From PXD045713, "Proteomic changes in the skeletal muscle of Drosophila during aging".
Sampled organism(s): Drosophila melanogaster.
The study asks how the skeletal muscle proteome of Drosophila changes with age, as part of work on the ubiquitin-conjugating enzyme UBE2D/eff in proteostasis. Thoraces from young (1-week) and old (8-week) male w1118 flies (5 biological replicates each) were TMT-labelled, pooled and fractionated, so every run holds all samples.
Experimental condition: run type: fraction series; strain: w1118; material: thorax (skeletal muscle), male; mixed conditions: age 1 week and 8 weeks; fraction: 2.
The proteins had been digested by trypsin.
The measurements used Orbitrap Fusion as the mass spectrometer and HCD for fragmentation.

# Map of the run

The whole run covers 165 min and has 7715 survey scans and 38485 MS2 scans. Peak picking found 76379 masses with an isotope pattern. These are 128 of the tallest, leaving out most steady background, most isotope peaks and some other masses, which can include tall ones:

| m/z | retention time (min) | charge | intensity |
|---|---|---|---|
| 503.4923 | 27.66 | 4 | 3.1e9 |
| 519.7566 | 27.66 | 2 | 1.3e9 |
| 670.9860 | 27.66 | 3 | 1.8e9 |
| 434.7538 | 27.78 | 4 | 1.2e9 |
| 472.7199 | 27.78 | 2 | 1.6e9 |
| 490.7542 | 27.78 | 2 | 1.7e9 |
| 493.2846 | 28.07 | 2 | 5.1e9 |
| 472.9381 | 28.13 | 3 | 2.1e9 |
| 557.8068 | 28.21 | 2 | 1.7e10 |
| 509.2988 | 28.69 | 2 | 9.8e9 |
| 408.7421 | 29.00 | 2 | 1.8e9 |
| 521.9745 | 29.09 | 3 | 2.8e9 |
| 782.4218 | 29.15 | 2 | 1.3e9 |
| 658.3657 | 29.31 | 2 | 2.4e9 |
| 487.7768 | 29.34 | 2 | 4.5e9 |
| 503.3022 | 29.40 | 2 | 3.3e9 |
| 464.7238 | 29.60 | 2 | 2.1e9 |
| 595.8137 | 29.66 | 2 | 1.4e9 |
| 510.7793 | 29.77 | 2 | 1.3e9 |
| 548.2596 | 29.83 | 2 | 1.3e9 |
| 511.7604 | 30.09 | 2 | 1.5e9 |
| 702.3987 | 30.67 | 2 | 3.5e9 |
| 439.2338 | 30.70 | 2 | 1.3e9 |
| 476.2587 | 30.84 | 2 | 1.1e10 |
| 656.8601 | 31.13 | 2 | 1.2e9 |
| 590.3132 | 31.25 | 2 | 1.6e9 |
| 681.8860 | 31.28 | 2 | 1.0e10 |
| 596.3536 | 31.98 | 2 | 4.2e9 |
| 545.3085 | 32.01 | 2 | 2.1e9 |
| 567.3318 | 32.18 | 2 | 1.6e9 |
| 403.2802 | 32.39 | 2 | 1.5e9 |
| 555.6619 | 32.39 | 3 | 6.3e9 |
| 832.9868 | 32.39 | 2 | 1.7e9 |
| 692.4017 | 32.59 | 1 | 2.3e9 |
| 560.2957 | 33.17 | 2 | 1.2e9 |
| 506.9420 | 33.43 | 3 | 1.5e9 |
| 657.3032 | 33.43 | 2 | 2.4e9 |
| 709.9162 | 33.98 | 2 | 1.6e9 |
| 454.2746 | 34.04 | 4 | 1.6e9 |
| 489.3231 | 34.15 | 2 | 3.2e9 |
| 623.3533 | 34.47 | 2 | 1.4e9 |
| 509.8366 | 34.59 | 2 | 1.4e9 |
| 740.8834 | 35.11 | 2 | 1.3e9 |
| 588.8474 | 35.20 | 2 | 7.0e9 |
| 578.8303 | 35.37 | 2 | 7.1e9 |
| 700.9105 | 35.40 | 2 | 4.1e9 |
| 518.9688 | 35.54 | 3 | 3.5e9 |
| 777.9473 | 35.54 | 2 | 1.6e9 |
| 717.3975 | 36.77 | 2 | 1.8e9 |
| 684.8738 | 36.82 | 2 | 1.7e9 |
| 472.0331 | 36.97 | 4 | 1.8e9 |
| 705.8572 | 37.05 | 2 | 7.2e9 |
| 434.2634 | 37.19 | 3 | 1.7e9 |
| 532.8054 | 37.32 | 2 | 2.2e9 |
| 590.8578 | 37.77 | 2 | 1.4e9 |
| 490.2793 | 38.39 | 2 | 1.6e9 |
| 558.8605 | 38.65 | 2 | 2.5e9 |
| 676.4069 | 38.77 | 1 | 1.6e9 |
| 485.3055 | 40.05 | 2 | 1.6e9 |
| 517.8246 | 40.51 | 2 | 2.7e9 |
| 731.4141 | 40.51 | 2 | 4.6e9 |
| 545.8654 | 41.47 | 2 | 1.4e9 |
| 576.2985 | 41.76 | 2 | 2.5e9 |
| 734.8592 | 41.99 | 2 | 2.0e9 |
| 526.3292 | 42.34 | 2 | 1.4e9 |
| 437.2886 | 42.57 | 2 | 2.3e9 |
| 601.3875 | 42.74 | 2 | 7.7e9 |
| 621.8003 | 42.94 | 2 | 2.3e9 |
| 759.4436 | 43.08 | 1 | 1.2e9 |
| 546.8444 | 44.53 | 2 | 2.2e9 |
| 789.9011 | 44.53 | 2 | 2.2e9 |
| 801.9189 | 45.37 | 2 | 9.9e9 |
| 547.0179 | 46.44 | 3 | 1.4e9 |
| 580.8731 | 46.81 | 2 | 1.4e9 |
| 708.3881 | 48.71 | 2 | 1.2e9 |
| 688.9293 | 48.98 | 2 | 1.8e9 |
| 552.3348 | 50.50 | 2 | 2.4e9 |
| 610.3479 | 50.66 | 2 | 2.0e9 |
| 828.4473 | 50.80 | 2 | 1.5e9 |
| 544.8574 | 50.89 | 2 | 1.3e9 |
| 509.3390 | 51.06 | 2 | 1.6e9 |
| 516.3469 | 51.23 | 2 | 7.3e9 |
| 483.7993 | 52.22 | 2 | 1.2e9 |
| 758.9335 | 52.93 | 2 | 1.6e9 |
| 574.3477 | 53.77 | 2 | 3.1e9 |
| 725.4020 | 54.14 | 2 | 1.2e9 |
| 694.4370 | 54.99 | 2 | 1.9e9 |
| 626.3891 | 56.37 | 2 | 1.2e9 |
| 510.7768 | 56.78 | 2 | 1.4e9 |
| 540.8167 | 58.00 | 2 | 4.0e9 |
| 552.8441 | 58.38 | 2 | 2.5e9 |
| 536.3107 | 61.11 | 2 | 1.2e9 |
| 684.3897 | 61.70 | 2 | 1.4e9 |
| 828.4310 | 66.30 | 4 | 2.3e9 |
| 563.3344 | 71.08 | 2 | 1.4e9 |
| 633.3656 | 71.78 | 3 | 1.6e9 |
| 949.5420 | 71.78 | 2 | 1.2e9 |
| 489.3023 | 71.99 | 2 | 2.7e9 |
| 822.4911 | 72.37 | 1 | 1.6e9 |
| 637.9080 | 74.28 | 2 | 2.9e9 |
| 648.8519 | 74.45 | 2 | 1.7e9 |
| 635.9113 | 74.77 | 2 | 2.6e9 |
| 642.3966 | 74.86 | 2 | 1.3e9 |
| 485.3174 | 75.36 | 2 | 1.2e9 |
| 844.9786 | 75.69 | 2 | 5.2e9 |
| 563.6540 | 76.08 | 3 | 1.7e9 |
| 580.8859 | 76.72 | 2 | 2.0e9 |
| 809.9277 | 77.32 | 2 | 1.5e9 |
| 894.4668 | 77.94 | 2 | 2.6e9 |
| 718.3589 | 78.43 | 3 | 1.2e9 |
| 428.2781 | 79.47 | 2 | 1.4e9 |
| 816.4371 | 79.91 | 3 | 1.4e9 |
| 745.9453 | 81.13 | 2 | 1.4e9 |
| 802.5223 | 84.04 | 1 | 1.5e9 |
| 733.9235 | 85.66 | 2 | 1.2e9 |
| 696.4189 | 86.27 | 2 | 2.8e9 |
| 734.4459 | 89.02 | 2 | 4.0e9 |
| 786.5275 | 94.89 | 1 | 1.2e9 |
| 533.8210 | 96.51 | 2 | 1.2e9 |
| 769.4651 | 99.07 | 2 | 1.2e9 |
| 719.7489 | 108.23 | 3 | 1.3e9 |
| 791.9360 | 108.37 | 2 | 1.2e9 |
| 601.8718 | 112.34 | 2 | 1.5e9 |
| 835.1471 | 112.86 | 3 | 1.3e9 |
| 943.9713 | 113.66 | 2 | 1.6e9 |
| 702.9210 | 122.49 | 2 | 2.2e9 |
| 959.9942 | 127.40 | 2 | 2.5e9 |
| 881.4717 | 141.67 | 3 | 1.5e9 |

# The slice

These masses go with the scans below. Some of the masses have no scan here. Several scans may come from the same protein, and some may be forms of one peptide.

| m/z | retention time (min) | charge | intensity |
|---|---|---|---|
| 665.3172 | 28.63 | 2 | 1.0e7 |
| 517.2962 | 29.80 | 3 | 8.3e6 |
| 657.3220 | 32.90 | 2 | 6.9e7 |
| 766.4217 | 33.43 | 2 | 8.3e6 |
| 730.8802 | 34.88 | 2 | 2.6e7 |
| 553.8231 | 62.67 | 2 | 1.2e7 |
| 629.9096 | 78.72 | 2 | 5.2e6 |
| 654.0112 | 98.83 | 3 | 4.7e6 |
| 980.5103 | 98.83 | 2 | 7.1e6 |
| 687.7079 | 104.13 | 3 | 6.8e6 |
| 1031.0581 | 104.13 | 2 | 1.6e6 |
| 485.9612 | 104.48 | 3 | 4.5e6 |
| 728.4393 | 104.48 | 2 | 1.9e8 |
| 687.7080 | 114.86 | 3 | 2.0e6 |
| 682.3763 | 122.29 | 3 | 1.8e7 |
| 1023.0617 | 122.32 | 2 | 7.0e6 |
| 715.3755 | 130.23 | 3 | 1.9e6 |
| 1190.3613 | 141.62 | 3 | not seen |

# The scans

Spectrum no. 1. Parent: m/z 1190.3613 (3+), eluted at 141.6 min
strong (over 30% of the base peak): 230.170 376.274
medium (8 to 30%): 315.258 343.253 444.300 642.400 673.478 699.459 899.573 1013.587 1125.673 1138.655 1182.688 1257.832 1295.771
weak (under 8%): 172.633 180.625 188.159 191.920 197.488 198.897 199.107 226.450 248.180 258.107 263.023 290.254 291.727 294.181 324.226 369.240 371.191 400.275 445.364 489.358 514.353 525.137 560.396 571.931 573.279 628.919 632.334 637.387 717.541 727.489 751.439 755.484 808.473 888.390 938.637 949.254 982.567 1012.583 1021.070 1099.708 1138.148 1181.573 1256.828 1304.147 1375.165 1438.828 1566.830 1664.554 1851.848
Annotation: y1 +K(tmt) = 376.274, y2 +L = 489.358, y3 +A = 560.396, y4 +L = 673.478, y6 +PE = 899.573, y7 +K(tmt) = 1256.828, y7++ = 628.919, b1 +(tmt)-I = 343.253, b2 +T = 444.300, b4 +PT = 642.400, b5 +L = 755.484, b7 +QE = 1012.583, b8 +L = 1125.673, b9 +G = 1182.688, b10 +I = 1295.771, a1 = 315.258, a5 = 727.489, internal TP = 199.107, internal QE = 258.107, internal LQE = 371.191, tag ion = 230.170
What it could be:
* (tmt)-ITPTLQELGIPTIEELGYDK(tmt)PELALK(tmt) (very strong)
From: Cytochrome c oxidase subunit 5A, mitochondrial (COX5A, Q94514)

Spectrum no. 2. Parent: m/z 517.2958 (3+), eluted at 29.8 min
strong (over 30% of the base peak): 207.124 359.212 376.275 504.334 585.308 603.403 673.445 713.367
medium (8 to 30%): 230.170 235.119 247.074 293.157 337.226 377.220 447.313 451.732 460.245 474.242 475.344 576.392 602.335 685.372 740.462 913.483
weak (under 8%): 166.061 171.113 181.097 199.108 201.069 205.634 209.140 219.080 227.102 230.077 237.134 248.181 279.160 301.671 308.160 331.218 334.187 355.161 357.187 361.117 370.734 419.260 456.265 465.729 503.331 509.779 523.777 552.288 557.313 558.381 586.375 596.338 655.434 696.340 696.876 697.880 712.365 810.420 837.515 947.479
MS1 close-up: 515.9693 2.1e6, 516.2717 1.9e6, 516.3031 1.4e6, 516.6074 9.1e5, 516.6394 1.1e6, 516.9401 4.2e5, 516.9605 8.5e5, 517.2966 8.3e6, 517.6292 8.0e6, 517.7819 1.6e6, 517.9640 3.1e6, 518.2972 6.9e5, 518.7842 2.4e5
Annotation: y1 +K(tmt) = 376.275, y2 +A = 447.313, y3 +G = 504.334, y4 +V = 603.403, y5 +H = 740.462, y5++ = 370.734, y6 +P = 837.515, y6++ = 419.260, y9++ +PEQ = 596.338, b1 +(tmt)-E = 359.212, b2 +P = 456.265, b3 +E = 585.308, b4 +Q = 713.367, b5 +P = 810.420, b6 +H = 947.479, b6++ = 474.242, b7++ +V = 523.777, b8++ +G = 552.288, y4-NH3 = 586.375, b4-NH3 = 696.340, b6-NH3++ = 465.729, a1 = 331.218, a3 = 557.313, a4 = 685.372, internal PE-CO = 199.108, internal PH-CO = 207.124, internal HV-CO = 209.140, internal PE = 227.102, internal PH = 235.119, internal HV = 237.134, internal PHV = 334.187, internal PEQ = 355.161, tag ion = 230.170
What it could be:
* (tmt)-EPEQPHVGAK(tmt) (very strong)
From: Probable ATP-dependent RNA helicase DDX46 (CG6227, C5I7F1)

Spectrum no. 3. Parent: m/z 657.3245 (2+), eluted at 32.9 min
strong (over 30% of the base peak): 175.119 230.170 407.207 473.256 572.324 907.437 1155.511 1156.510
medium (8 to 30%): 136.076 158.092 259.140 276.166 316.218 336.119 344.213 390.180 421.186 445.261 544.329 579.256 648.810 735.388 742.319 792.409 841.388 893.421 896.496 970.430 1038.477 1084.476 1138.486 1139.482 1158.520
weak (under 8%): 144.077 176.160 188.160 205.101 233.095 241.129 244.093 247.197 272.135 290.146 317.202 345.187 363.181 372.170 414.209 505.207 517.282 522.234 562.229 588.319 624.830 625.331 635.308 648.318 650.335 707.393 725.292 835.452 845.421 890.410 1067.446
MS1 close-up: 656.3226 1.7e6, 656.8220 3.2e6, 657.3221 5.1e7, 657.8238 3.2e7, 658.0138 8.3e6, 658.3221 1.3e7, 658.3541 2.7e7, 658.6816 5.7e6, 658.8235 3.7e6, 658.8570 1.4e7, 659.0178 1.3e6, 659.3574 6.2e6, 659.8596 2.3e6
Annotation: y1 +R = 175.119, y2 +T = 276.166, y3 +M = 407.207, y4 +D = 522.234, y5 +G = 579.256, y6 +Y = 742.319, y7 +V = 841.388, y8 +E = 970.430, b1 +(tmt)-N = 344.213, b2 +E = 473.256, b3 +V = 572.324, b4 +Y = 735.388, b5 +G = 792.409, b6 +D = 907.437, b7 +M = 1038.477, y1-NH3 = 158.092, y2-NH3 = 259.140, y3-NH3 = 390.180, y4-NH3 = 505.207, y5-NH3 = 562.229, y6-NH3 = 725.292, b6-NH3 = 890.410, a1 = 316.218, a2 = 445.261, a3 = 544.329, a4 = 707.393, p-H2O++ = 648.318, p-NH3++ = 648.810, internal MT-CO = 205.101, internal MT = 233.095, internal YGD = 336.119, imm(Y) = 136.076, tag ion = 230.170
What it could be:
* (tmt)-NEVYGDMTR (strong)
From: Replication protein A 70 kDa DNA-binding subunit (RPA1, Q24492)

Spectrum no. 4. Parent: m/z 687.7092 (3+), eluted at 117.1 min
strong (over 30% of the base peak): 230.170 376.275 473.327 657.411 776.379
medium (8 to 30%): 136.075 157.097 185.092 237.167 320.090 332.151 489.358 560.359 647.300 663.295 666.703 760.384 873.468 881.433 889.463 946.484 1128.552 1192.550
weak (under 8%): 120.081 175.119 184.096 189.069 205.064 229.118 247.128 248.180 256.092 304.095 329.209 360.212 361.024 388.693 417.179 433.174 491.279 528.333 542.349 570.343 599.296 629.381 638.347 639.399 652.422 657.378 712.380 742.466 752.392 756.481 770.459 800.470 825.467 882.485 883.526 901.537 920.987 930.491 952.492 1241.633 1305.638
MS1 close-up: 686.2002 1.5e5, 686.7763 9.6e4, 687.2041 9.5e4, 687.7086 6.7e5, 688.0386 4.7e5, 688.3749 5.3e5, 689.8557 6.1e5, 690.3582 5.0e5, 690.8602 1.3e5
Annotation: y1 +K(tmt) = 376.275, y2 +P = 473.327, y2++ = 237.167, y3 +S = 560.359, y4 +P = 657.411, y4++ = 329.209, y5 +V = 756.481, b4 = 663.295, b5 +L = 776.379, b6 +L = 889.463, b7 +G = 946.484, b9 +MD = 1192.550, b10 +L = 1305.638, y3-H2O = 542.349, y4-H2O = 639.399, b4-CH4SO = 599.296, b5-CH4SO = 712.380, b6-CH4SO = 825.467, b7-CH4SO = 882.485, b9-CH4SO = 1128.552, b10-CH4SO = 1241.633, internal PS-CO = 157.097, internal PS = 185.092, internal GM = 189.069, internal DL = 229.118, internal GMD = 304.095, internal LGMD = 417.179, tag ion = 230.170
What it could be:
* (tmt)-GM(ox)NDLLGMDLVPSPK(tmt) (very strong)
From: Cytochrome c oxidase subunit 5A, mitochondrial (COX5A, Q94514)

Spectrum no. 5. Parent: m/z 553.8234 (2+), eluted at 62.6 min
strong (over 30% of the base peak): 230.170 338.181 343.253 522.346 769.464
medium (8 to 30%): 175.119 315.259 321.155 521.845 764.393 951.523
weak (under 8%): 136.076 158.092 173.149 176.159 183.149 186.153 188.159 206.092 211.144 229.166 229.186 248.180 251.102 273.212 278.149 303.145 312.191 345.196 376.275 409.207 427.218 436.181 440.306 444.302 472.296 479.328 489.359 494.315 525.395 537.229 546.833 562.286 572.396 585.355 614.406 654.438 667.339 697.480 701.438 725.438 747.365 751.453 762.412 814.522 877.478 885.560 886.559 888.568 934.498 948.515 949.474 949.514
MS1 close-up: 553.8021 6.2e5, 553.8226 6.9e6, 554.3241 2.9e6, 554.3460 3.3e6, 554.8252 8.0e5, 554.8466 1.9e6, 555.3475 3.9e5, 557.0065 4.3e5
Annotation: y1 +R = 175.119, y2 +Y = 338.181, y5 +LTD = 667.339, y6 +P = 764.393, b1 +(tmt)-L = 343.253, b2 +P = 440.306, b4 +LT = 654.438, b5 +D = 769.464, y1-NH3 = 158.092, y2-NH3 = 321.155, y3-NH3 = 436.181, y4-NH3 = 537.229, y6-NH3 = 747.365, b5-H2O = 751.453, a1 = 315.259, a3 = 525.395, internal PL-CO = 183.149, internal PL = 211.144, internal PLT = 312.191, internal PLTD = 427.218, imm(Y) = 136.076, tag ion = 230.170
What it could be:
* (tmt)-LPLTDYR (strong)
From: MIP04818p (CG14786-RA, C3KGM3)

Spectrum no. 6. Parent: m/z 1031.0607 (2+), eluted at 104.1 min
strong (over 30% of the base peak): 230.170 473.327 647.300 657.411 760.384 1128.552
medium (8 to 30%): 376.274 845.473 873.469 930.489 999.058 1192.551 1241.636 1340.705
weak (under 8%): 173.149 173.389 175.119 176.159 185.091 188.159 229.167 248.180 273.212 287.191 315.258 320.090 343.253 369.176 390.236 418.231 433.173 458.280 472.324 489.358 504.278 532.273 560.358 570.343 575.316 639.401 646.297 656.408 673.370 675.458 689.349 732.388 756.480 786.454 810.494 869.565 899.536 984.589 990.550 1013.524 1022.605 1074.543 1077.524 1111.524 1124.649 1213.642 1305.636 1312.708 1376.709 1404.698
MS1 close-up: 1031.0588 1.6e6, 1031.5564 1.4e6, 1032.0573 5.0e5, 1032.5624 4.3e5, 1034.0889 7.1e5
Same neutral mass as scan 4, at another charge, but 13 min earlier. A modification may sit on another residue here, which would move the fragments between the two sites. The peaks in common include that scan's b9, b10, y1, y2, y3, y4 and y5.
Annotation: y1 +K(tmt) = 376.274, y2 +P = 473.327, y3 +S = 560.358, y4 +P = 657.411, y5 +V = 756.480, y6 +L = 869.565, y7 +D = 984.589, b1 +(tmt)-G = 287.191, b2 +M = 418.231, b3 +N = 532.273, b4 +D = 647.300, b5 +L = 760.384, b6 +L = 873.469, b7 +G = 930.489, b8 +M(ox) = 1077.524, b9 +D = 1192.551, b10 +L = 1305.636, b11 +V = 1404.698, y4-H2O = 639.401, y9-CH4SO = 1124.649, b8-CH4SO = 1013.524, b9-CH4SO = 1128.552, b10-CH4SO = 1241.636, b11-CH4SO = 1340.705, a2 = 390.236, a3 = 504.278, a5 = 732.388, a6 = 845.473, a11 = 1376.709, p-CH4SO++ = 999.058, internal PS = 185.091, internal GM(ox)D = 320.090, internal LGM(ox)D = 433.173, tag ion = 230.170
What it could be:
* (tmt)-GMNDLLGM(ox)DLVPSPK(tmt) (very strong)
From: Cytochrome c oxidase subunit 5A, mitochondrial (COX5A, Q94514)

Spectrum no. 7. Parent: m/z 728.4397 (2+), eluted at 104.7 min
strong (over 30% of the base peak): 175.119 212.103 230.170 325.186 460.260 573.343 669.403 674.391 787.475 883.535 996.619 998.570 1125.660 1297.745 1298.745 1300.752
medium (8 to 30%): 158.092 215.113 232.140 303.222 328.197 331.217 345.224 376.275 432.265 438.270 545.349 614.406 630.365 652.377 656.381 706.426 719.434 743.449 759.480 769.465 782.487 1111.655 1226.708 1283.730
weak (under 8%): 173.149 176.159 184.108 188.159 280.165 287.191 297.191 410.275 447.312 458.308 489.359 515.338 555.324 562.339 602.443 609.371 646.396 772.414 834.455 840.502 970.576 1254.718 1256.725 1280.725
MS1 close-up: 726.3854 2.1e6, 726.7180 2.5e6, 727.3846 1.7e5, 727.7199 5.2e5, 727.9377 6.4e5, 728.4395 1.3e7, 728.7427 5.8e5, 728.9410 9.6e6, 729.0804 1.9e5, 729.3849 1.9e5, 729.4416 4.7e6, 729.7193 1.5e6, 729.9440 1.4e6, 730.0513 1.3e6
Annotation: y1 +R = 175.119, y2 +G = 232.140, y3 +L = 345.224, y4 +I = 458.308, y6 +PN = 669.403, y7 +I = 782.487, y8 +T = 883.535, y9 +L = 996.619, y10 +E = 1125.660, b1 +(tmt)-T = 331.217, b2 +E = 460.260, b3 +L = 573.343, b4 +T = 674.391, b5 +I = 787.475, b7 +PN = 998.570, b8 +I = 1111.655, y1-NH3 = 158.092, y2-NH3 = 215.113, y3-NH3 = 328.197, y6-NH3 = 652.377, b4-H2O = 656.381, b5-H2O = 769.465, a1 = 303.222, a2 = 432.265, a3 = 545.349, a4 = 646.396, a5 = 759.480, a7 = 970.576, p-H2O++ = 719.434, internal PN-CO = 184.108, internal PN = 212.103, internal IPN = 325.186, internal IPNI = 438.270, tag ion = 230.170
What it could be:
* (tmt)-TELTIPNILGR (very strong)
From: SAM50-like protein CG7639 (CG7639, Q9V784)

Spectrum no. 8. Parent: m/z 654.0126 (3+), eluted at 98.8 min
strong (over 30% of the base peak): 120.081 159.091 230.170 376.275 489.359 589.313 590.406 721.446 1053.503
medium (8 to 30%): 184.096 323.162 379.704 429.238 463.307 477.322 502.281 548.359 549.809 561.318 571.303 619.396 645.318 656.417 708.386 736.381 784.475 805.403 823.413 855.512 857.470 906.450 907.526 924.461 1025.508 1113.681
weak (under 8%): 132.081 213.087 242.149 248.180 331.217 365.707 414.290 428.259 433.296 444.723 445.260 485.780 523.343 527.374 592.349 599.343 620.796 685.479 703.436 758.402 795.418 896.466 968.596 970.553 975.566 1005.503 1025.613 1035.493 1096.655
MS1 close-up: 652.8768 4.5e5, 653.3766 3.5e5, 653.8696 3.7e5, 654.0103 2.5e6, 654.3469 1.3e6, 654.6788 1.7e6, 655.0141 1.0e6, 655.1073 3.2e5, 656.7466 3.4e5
Annotation: y1 +K(tmt) = 376.275, y2 +L = 489.359, y3 +T = 590.406, y4 +M = 721.446, y5 +W = 907.526, b1 +(tmt)-T = 331.217, b3 +GG = 445.260, b4 +G = 502.281, b5 +S = 589.313, b6 +F = 736.381, b7 +S = 823.413, b8 +T = 924.461, b9 +E = 1053.503, y4-H2O = 703.436, b5-H2O = 571.303, b7-H2O = 805.403, b8-H2O = 906.450, b9-H2O = 1035.493, a5 = 561.318, a6 = 708.386, a7 = 795.418, a8 = 896.466, a9 = 1025.508, imm(F) = 120.081, imm(W) = 159.091, tag ion = 230.170
What it could be:
* (tmt)-TGGGSFSTEWMTLK(tmt) (very strong)
From: Replication protein A 70 kDa DNA-binding subunit (RPA1, Q24492)

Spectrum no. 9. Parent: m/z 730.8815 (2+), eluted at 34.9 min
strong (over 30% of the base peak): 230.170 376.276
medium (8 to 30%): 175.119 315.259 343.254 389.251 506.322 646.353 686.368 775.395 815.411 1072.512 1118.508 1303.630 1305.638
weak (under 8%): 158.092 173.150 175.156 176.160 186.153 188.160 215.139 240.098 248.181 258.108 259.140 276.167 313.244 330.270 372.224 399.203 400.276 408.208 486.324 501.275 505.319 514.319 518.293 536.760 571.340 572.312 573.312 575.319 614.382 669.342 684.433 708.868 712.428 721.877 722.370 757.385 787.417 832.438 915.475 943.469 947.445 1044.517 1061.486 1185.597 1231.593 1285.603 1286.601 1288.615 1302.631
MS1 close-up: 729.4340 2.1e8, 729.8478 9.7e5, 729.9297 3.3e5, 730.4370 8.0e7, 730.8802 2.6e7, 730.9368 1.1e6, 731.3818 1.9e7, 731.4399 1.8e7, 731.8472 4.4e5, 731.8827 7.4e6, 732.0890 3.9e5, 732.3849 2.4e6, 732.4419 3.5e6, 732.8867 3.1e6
Annotation: y1 +R = 175.119, y2 +T = 276.167, y3 +L = 389.251, y4 +E = 518.293, y5 +Q = 646.353, y6 +E = 775.395, y8 +GD = 947.445, y9 +N = 1061.486, y10 +G = 1118.508, b1 +(tmt)-L = 343.254, b2 +G = 400.276, b3 +N = 514.319, b4 +G = 571.340, b5 +D = 686.368, b6 +E = 815.411, b7 +Q = 943.469, b8 +E = 1072.512, b9 +L = 1185.597, y1-NH3 = 158.092, y2-NH3 = 259.140, y3-NH3 = 372.224, y6-H2O = 757.385, b5-NH3 = 669.342, a1 = 315.259, a3 = 486.324, a6 = 787.417, a7 = 915.475, a8 = 1044.517, p-H2O++ = 721.877, p-NH3++ = 722.370, internal LT = 215.139, internal EQ-H2O = 240.098, internal EQ = 258.108, tag ion = 230.170
What it could be:
* (tmt)-LGNGDEQELTR (very strong)
From: MIP04818p (CG14786-RA, C3KGM3)

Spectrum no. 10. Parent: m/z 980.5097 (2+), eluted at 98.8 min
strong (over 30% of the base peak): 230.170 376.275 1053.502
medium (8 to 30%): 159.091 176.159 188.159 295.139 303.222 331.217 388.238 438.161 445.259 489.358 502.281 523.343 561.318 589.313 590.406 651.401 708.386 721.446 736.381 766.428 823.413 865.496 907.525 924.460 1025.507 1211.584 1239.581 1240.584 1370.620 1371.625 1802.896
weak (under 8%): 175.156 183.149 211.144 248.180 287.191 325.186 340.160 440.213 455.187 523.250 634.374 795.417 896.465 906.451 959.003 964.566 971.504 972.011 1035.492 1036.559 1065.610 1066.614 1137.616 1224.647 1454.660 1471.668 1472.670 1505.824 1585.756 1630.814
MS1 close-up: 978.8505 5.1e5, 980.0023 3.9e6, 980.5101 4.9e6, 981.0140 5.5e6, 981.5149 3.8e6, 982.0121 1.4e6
The same neutral mass as scan 8, in a different charge state and at about the same time. Shared peaks include that scan's b7, b8, b9, y1, y2, y3, y4 and y5.
Annotation: y1 +K(tmt) = 376.275, y2 +L = 489.358, y3 +T = 590.406, y4 +M = 721.446, y5 +W = 907.525, y6 +E = 1036.559, y7 +T = 1137.616, y8 +S = 1224.647, b1 +(tmt)-T = 331.217, b2 +G = 388.238, b3 +G = 445.259, b4 +G = 502.281, b5 +S = 589.313, b6 +F = 736.381, b7 +S = 823.413, b8 +T = 924.460, b9 +E = 1053.502, b10 +W = 1239.581, b11 +M = 1370.620, b12 +T = 1471.668, b8-H2O = 906.451, b9-H2O = 1035.492, a1 = 303.222, a5 = 561.318, a6 = 708.386, a7 = 795.417, a8 = 896.465, a9 = 1025.507, a10 = 1211.584, p-H2O++ = 971.504, imm(W) = 159.091, tag ion = 230.170, p-H2O++ iso1 = 972.011, b10 iso1 = 1240.584, b11 iso1 = 1371.625, b12 iso1 = 1472.670
What it could be:
* (tmt)-TGGGSFSTEWMTLK(tmt) (strong)
From: Replication protein A 70 kDa DNA-binding subunit (RPA1, Q24492)

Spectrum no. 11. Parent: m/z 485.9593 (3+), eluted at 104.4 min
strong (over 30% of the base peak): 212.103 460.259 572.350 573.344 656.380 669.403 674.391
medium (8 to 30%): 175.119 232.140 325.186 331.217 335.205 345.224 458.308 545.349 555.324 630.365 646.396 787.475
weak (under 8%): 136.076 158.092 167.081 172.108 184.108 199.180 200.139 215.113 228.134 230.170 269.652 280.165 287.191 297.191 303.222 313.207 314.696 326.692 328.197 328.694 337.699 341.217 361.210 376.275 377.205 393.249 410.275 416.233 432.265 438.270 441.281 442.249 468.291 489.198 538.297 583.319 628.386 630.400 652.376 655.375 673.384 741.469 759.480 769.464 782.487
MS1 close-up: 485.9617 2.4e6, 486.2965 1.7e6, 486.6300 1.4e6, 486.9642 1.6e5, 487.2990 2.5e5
Same neutral mass as scan 7, in a different charge state and at about the same time. Recurring here: that scan's b4, b5, y1, y2, y3, y4, y6 and y7.
Annotation: y1 +R = 175.119, y2 +G = 232.140, y3 +L = 345.224, y4 +I = 458.308, y5 +N = 572.350, y6 +P = 669.403, y6++ = 335.205, y7 +I = 782.487, b1 +(tmt)-T = 331.217, b2 +E = 460.259, b3 +L = 573.344, b4 +T = 674.391, b5 +I = 787.475, y1-NH3 = 158.092, y2-NH3 = 215.113, y3-NH3 = 328.197, y4-NH3 = 441.281, y6-NH3 = 652.376, y6-NH3++ = 326.692, b2-H2O = 442.249, b4-H2O = 656.380, b5-H2O = 769.464, a1 = 303.222, a2 = 432.265, a3 = 545.349, a4 = 646.396, a5 = 759.480, internal PN-CO = 184.108, internal NI-CO = 200.139, internal PN = 212.103, internal NI = 228.134, internal IPN = 325.186, internal NIL = 341.217, internal IPNI = 438.270, tag ion = 230.170
What it could be:
* (tmt)-TELTIPNILGR (strong)
From: SAM50-like protein CG7639 (CG7639, Q9V784)

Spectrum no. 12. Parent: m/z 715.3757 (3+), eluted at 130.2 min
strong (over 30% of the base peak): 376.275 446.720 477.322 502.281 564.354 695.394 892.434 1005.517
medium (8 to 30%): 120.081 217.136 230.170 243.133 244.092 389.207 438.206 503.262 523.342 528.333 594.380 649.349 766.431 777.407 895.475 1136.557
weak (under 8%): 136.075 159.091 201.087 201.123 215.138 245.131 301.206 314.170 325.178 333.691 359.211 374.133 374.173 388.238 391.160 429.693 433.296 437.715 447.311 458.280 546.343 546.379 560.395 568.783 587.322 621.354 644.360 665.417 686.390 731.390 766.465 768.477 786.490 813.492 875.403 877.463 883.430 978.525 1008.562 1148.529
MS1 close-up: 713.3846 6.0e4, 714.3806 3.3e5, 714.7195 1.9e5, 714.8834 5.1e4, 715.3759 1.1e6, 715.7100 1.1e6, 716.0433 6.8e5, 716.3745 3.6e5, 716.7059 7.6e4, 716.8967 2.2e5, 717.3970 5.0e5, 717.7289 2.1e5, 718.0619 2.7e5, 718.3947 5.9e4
Annotation: y1 +K(tmt) = 376.275, y2 +T = 477.322, y3 +S = 564.354, y4 +M = 695.394, y5 +A = 766.431, y6 +E = 895.475, y7 +L = 1008.562, b1 +(tmt)-A = 301.206, b2 +S = 388.238, b3 +N = 502.281, b4 +F = 649.349, b5 +Q = 777.407, b6 +D = 892.434, b7 +L = 1005.517, b8 +M = 1136.557, y3-H2O = 546.343, y6-H2O = 877.463, b6-NH3 = 875.403, a4 = 621.354, internal EA = 201.087, internal LE-CO = 215.138, internal LM-CO = 217.136, internal LE = 243.133, internal QD = 244.092, internal LM = 245.131, internal LEA = 314.170, internal MLE = 374.173, internal FQD = 391.160, imm(F) = 120.081, tag ion = 230.170
What it could be:
* (tmt)-ASNFQDLMLEAMSTK(tmt) (very strong)
From: SAM50-like protein CG7639 (CG7639, Q9V784)

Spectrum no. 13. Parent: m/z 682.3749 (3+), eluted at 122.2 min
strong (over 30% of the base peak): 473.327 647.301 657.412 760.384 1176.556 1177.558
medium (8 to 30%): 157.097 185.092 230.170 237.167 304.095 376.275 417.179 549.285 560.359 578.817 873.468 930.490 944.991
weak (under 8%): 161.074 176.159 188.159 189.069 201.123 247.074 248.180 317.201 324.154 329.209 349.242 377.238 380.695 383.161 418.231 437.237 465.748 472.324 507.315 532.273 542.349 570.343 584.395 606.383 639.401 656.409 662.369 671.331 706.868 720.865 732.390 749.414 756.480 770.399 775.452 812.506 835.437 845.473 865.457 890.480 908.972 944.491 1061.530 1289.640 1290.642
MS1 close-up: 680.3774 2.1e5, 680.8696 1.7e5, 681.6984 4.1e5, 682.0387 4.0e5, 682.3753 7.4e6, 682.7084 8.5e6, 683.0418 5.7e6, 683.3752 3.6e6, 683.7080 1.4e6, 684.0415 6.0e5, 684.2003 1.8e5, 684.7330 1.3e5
Against scan 4, this peptide measures about 16.00 Da lighter. Recurring here: scan 4's y1, y2, y2++, y3, y4, y4++ and y5. Shifted by that mass: scan 4's b4 to 647.301, b5 to 760.384, b6 to 873.468, b7 to 930.490, b9 to 1176.556.
Annotation: y1 +K(tmt) = 376.275, y2 +P = 473.327, y2++ = 237.167, y3 +S = 560.359, y4 +P = 657.412, y4++ = 329.209, y5 +V = 756.480, b2 +(tmt)-GM = 418.231, b3 +N = 532.273, b4 +D = 647.301, b5 +L = 760.384, b6 +L = 873.468, b7 +G = 930.490, b8 +M = 1061.530, b9 +D = 1176.556, b10 +L = 1289.640, y3-H2O = 542.349, y4-H2O = 639.401, a5 = 732.390, a6 = 845.473, internal PS-CO = 157.097, internal GM-CO = 161.074, internal PS = 185.092, internal GM = 189.069, internal MD = 247.074, internal GMD = 304.095, internal LGMD = 417.179, tag ion = 230.170, b9 iso1 = 1177.558, b10 iso1 = 1290.642
What it could be:
* (tmt)-GMNDLLGMDLVPSPK(tmt) (very strong)
From: Cytochrome c oxidase subunit 5A, mitochondrial (COX5A, Q94514)

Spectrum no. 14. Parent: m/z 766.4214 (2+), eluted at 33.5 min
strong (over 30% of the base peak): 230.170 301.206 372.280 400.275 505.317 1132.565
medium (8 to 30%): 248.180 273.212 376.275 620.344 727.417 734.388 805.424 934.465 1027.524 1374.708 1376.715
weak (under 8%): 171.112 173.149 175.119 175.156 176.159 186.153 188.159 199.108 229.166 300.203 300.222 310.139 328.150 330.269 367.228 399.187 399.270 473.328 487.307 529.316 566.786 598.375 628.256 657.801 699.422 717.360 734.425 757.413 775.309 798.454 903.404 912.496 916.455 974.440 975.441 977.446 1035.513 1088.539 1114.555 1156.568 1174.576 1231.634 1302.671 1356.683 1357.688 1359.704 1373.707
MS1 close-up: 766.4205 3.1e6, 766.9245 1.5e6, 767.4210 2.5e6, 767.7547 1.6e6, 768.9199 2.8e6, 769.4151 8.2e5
Annotation: y1 +K(tmt) = 376.275, y2 +E = 505.317, y3 +D = 620.344, y4 +N = 734.388, y5 +A = 805.424, y6 +E = 934.465, y7 +T = 1035.513, y8 +P = 1132.565, y8++ = 566.786, y9 +V = 1231.634, b1 +(tmt)-A = 301.206, b2 +V = 400.275, b4 +PT = 598.375, b5 +E = 727.417, b6 +A = 798.454, b7 +N = 912.496, b8 +D = 1027.524, b9 +E = 1156.568, y2-H2O = 487.307, y4-NH3 = 717.360, y6-H2O = 916.455, y8-H2O = 1114.555, a1 = 273.212, a2 = 372.280, a5 = 699.422, p-H2O++ = 757.413, internal PT-CO = 171.112, internal PT = 199.108, internal PTE-H2O = 310.139, internal PTE = 328.150, internal PTEA = 399.187, internal PTEAND = 628.256, tag ion = 230.170
What it could be:
* (tmt)-AVPTEANDEK(tmt) (very strong)
From: Zinc finger matrin-type protein CG9776 (CG9776, Q9V468)

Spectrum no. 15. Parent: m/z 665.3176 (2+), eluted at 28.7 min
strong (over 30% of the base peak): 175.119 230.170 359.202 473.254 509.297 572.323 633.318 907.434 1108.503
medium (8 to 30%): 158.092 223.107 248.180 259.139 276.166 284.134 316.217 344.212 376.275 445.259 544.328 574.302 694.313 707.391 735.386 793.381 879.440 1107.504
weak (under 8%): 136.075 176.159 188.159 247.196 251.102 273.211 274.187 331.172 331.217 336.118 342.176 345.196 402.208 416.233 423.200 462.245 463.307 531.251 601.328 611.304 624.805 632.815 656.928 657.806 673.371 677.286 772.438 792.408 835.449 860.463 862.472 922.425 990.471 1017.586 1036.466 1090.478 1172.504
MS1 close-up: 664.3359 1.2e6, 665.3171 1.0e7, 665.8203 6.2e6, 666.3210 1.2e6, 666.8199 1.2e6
Relative to scan 3, the neutral mass is about 15.99 Da heavier. Shared peaks include that scan's b1, b2, b3, b4, b5, b6, y1 and y2. Moved by the same mass: that scan's y3 to 423.200.
Annotation: y1 +R = 175.119, y2 +T = 276.166, y3 +M(ox) = 423.200, b1 +(tmt)-N = 344.212, b2 +E = 473.254, b3 +V = 572.323, b4 +Y = 735.386, b5 +G = 792.408, b6 +D = 907.434, y1-NH3 = 158.092, y2-NH3 = 259.139, y3-CH4SO = 359.202, y5-CH4SO = 531.251, y6-CH4SO = 694.313, y7-CH4SO = 793.381, y8-CH4SO = 922.425, b7-CH4SO = 990.471, b7-H2O = 1036.466, a1 = 316.217, a2 = 445.259, a3 = 544.328, a4 = 707.391, a6 = 879.440, p-CH4SO++ = 633.318, internal YGD = 336.118, imm(Y) = 136.075, tag ion = 230.170
What it could be:
* (tmt)-NEVYGDM(ox)TR (very strong)
From: Replication protein A 70 kDa DNA-binding subunit (RPA1, Q24492)

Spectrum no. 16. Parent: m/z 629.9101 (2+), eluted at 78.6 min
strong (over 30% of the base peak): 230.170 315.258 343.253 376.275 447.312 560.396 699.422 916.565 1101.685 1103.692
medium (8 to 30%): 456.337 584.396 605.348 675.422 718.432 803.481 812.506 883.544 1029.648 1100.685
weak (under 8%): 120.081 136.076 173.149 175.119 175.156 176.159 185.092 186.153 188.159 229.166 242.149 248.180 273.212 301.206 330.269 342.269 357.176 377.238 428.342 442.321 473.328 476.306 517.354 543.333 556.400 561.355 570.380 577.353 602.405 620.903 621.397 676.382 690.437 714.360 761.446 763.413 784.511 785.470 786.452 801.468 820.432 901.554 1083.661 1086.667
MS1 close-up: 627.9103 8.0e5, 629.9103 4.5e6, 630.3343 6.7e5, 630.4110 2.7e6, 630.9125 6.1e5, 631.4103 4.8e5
Annotation: y1 +K(tmt) = 376.275, y2 +A = 447.312, y3 +L = 560.396, y4 +D = 675.422, y5 +Q = 803.481, y6 +I = 916.565, b1 +(tmt)-L = 343.253, b2 +I = 456.337, b3 +Q = 584.396, b4 +D = 699.422, b5 +L = 812.506, b6 +A = 883.544, y5-H2O = 785.470, y5-NH3 = 786.452, a1 = 315.258, a2 = 428.342, a3 = 556.400, a5 = 784.511, p-H2O++ = 620.903, p-NH3++ = 621.397, internal IQ = 242.149, internal IQD = 357.176, tag ion = 230.170
What it could be:
* (tmt)-LIQDLAK(tmt) (weak)
* (tmt)-LLQDLAK(tmt) (very weak)
* (tmt)-ILQDIAK(tmt) (very weak)
The I/L forms fit the peaks equally well.
From: MIP04818p (CG14786-RA, C3KGM3)

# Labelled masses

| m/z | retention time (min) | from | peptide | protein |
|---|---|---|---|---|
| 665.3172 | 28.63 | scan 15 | (tmt)-NEVYGDM(ox)TR | RPA1 |
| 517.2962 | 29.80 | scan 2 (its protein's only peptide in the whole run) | (tmt)-EPEQPHVGAK(tmt) | Probable ATP-dependent RNA helicase DDX46 (C5I7F1) (rests on one peptide) |
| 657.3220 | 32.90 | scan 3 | (tmt)-NEVYGDMTR | RPA1 |
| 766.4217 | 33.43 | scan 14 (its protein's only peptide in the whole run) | (tmt)-AVPTEANDEK(tmt) | CG9776 (rests on one peptide) |
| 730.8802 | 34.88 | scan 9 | (tmt)-LGNGDEQELTR | MIP04818p (C3KGM3) |
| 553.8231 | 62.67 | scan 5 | (tmt)-LPLTDYR | MIP04818p (C3KGM3) |
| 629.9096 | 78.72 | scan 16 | (tmt)-LIQDLAK(tmt) (I or L uncertain) | MIP04818p (C3KGM3) |
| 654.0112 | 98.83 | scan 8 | (tmt)-TGGGSFSTEWMTLK(tmt) | RPA1 |
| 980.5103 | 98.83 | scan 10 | (tmt)-TGGGSFSTEWMTLK(tmt) | RPA1 |
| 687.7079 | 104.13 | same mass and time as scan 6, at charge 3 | (tmt)-GMNDLLGM(ox)DLVPSPK(tmt) | COX5A |
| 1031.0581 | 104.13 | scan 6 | (tmt)-GMNDLLGM(ox)DLVPSPK(tmt) | COX5A |
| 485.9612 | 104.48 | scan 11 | (tmt)-TELTIPNILGR | CG7639 |
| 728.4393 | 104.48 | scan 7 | (tmt)-TELTIPNILGR | CG7639 |
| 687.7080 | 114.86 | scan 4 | (tmt)-GM(ox)NDLLGMDLVPSPK(tmt) | COX5A |
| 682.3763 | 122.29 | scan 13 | (tmt)-GMNDLLGMDLVPSPK(tmt) | COX5A |
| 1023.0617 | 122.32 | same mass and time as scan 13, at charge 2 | (tmt)-GMNDLLGMDLVPSPK(tmt) | COX5A |
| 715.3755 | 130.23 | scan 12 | (tmt)-ASNFQDLMLEAMSTK(tmt) | CG7639 |
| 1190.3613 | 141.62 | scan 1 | (tmt)-ITPTLQELGIPTIEELGYDK(tmt)PELALK(tmt) | COX5A |

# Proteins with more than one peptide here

- Scans 1, 4, 6 and 13: 2 peptides of Cytochrome c oxidase subunit 5A, mitochondrial (COX5A, Q94514). These scans cover residues 61-75 and 119-144 of its 149 residues.
- Scans 3, 8, 10 and 15: 2 peptides of Replication protein A 70 kDa DNA-binding subunit (RPA1, Q24492). These scans cover residues 416-429 and 561-569 of its 603 residues.
- Scans 5, 9 and 16: 3 peptides of MIP04818p (CG14786-RA, C3KGM3). These scans cover residues 197-203, 663-669 and 923-933 of its 1092 residues.
- Scans 7, 11 and 12: 2 peptides of SAM50-like protein CG7639 (CG7639, Q9V784). These scans cover residues 51-65 and 123-133 of its 443 residues.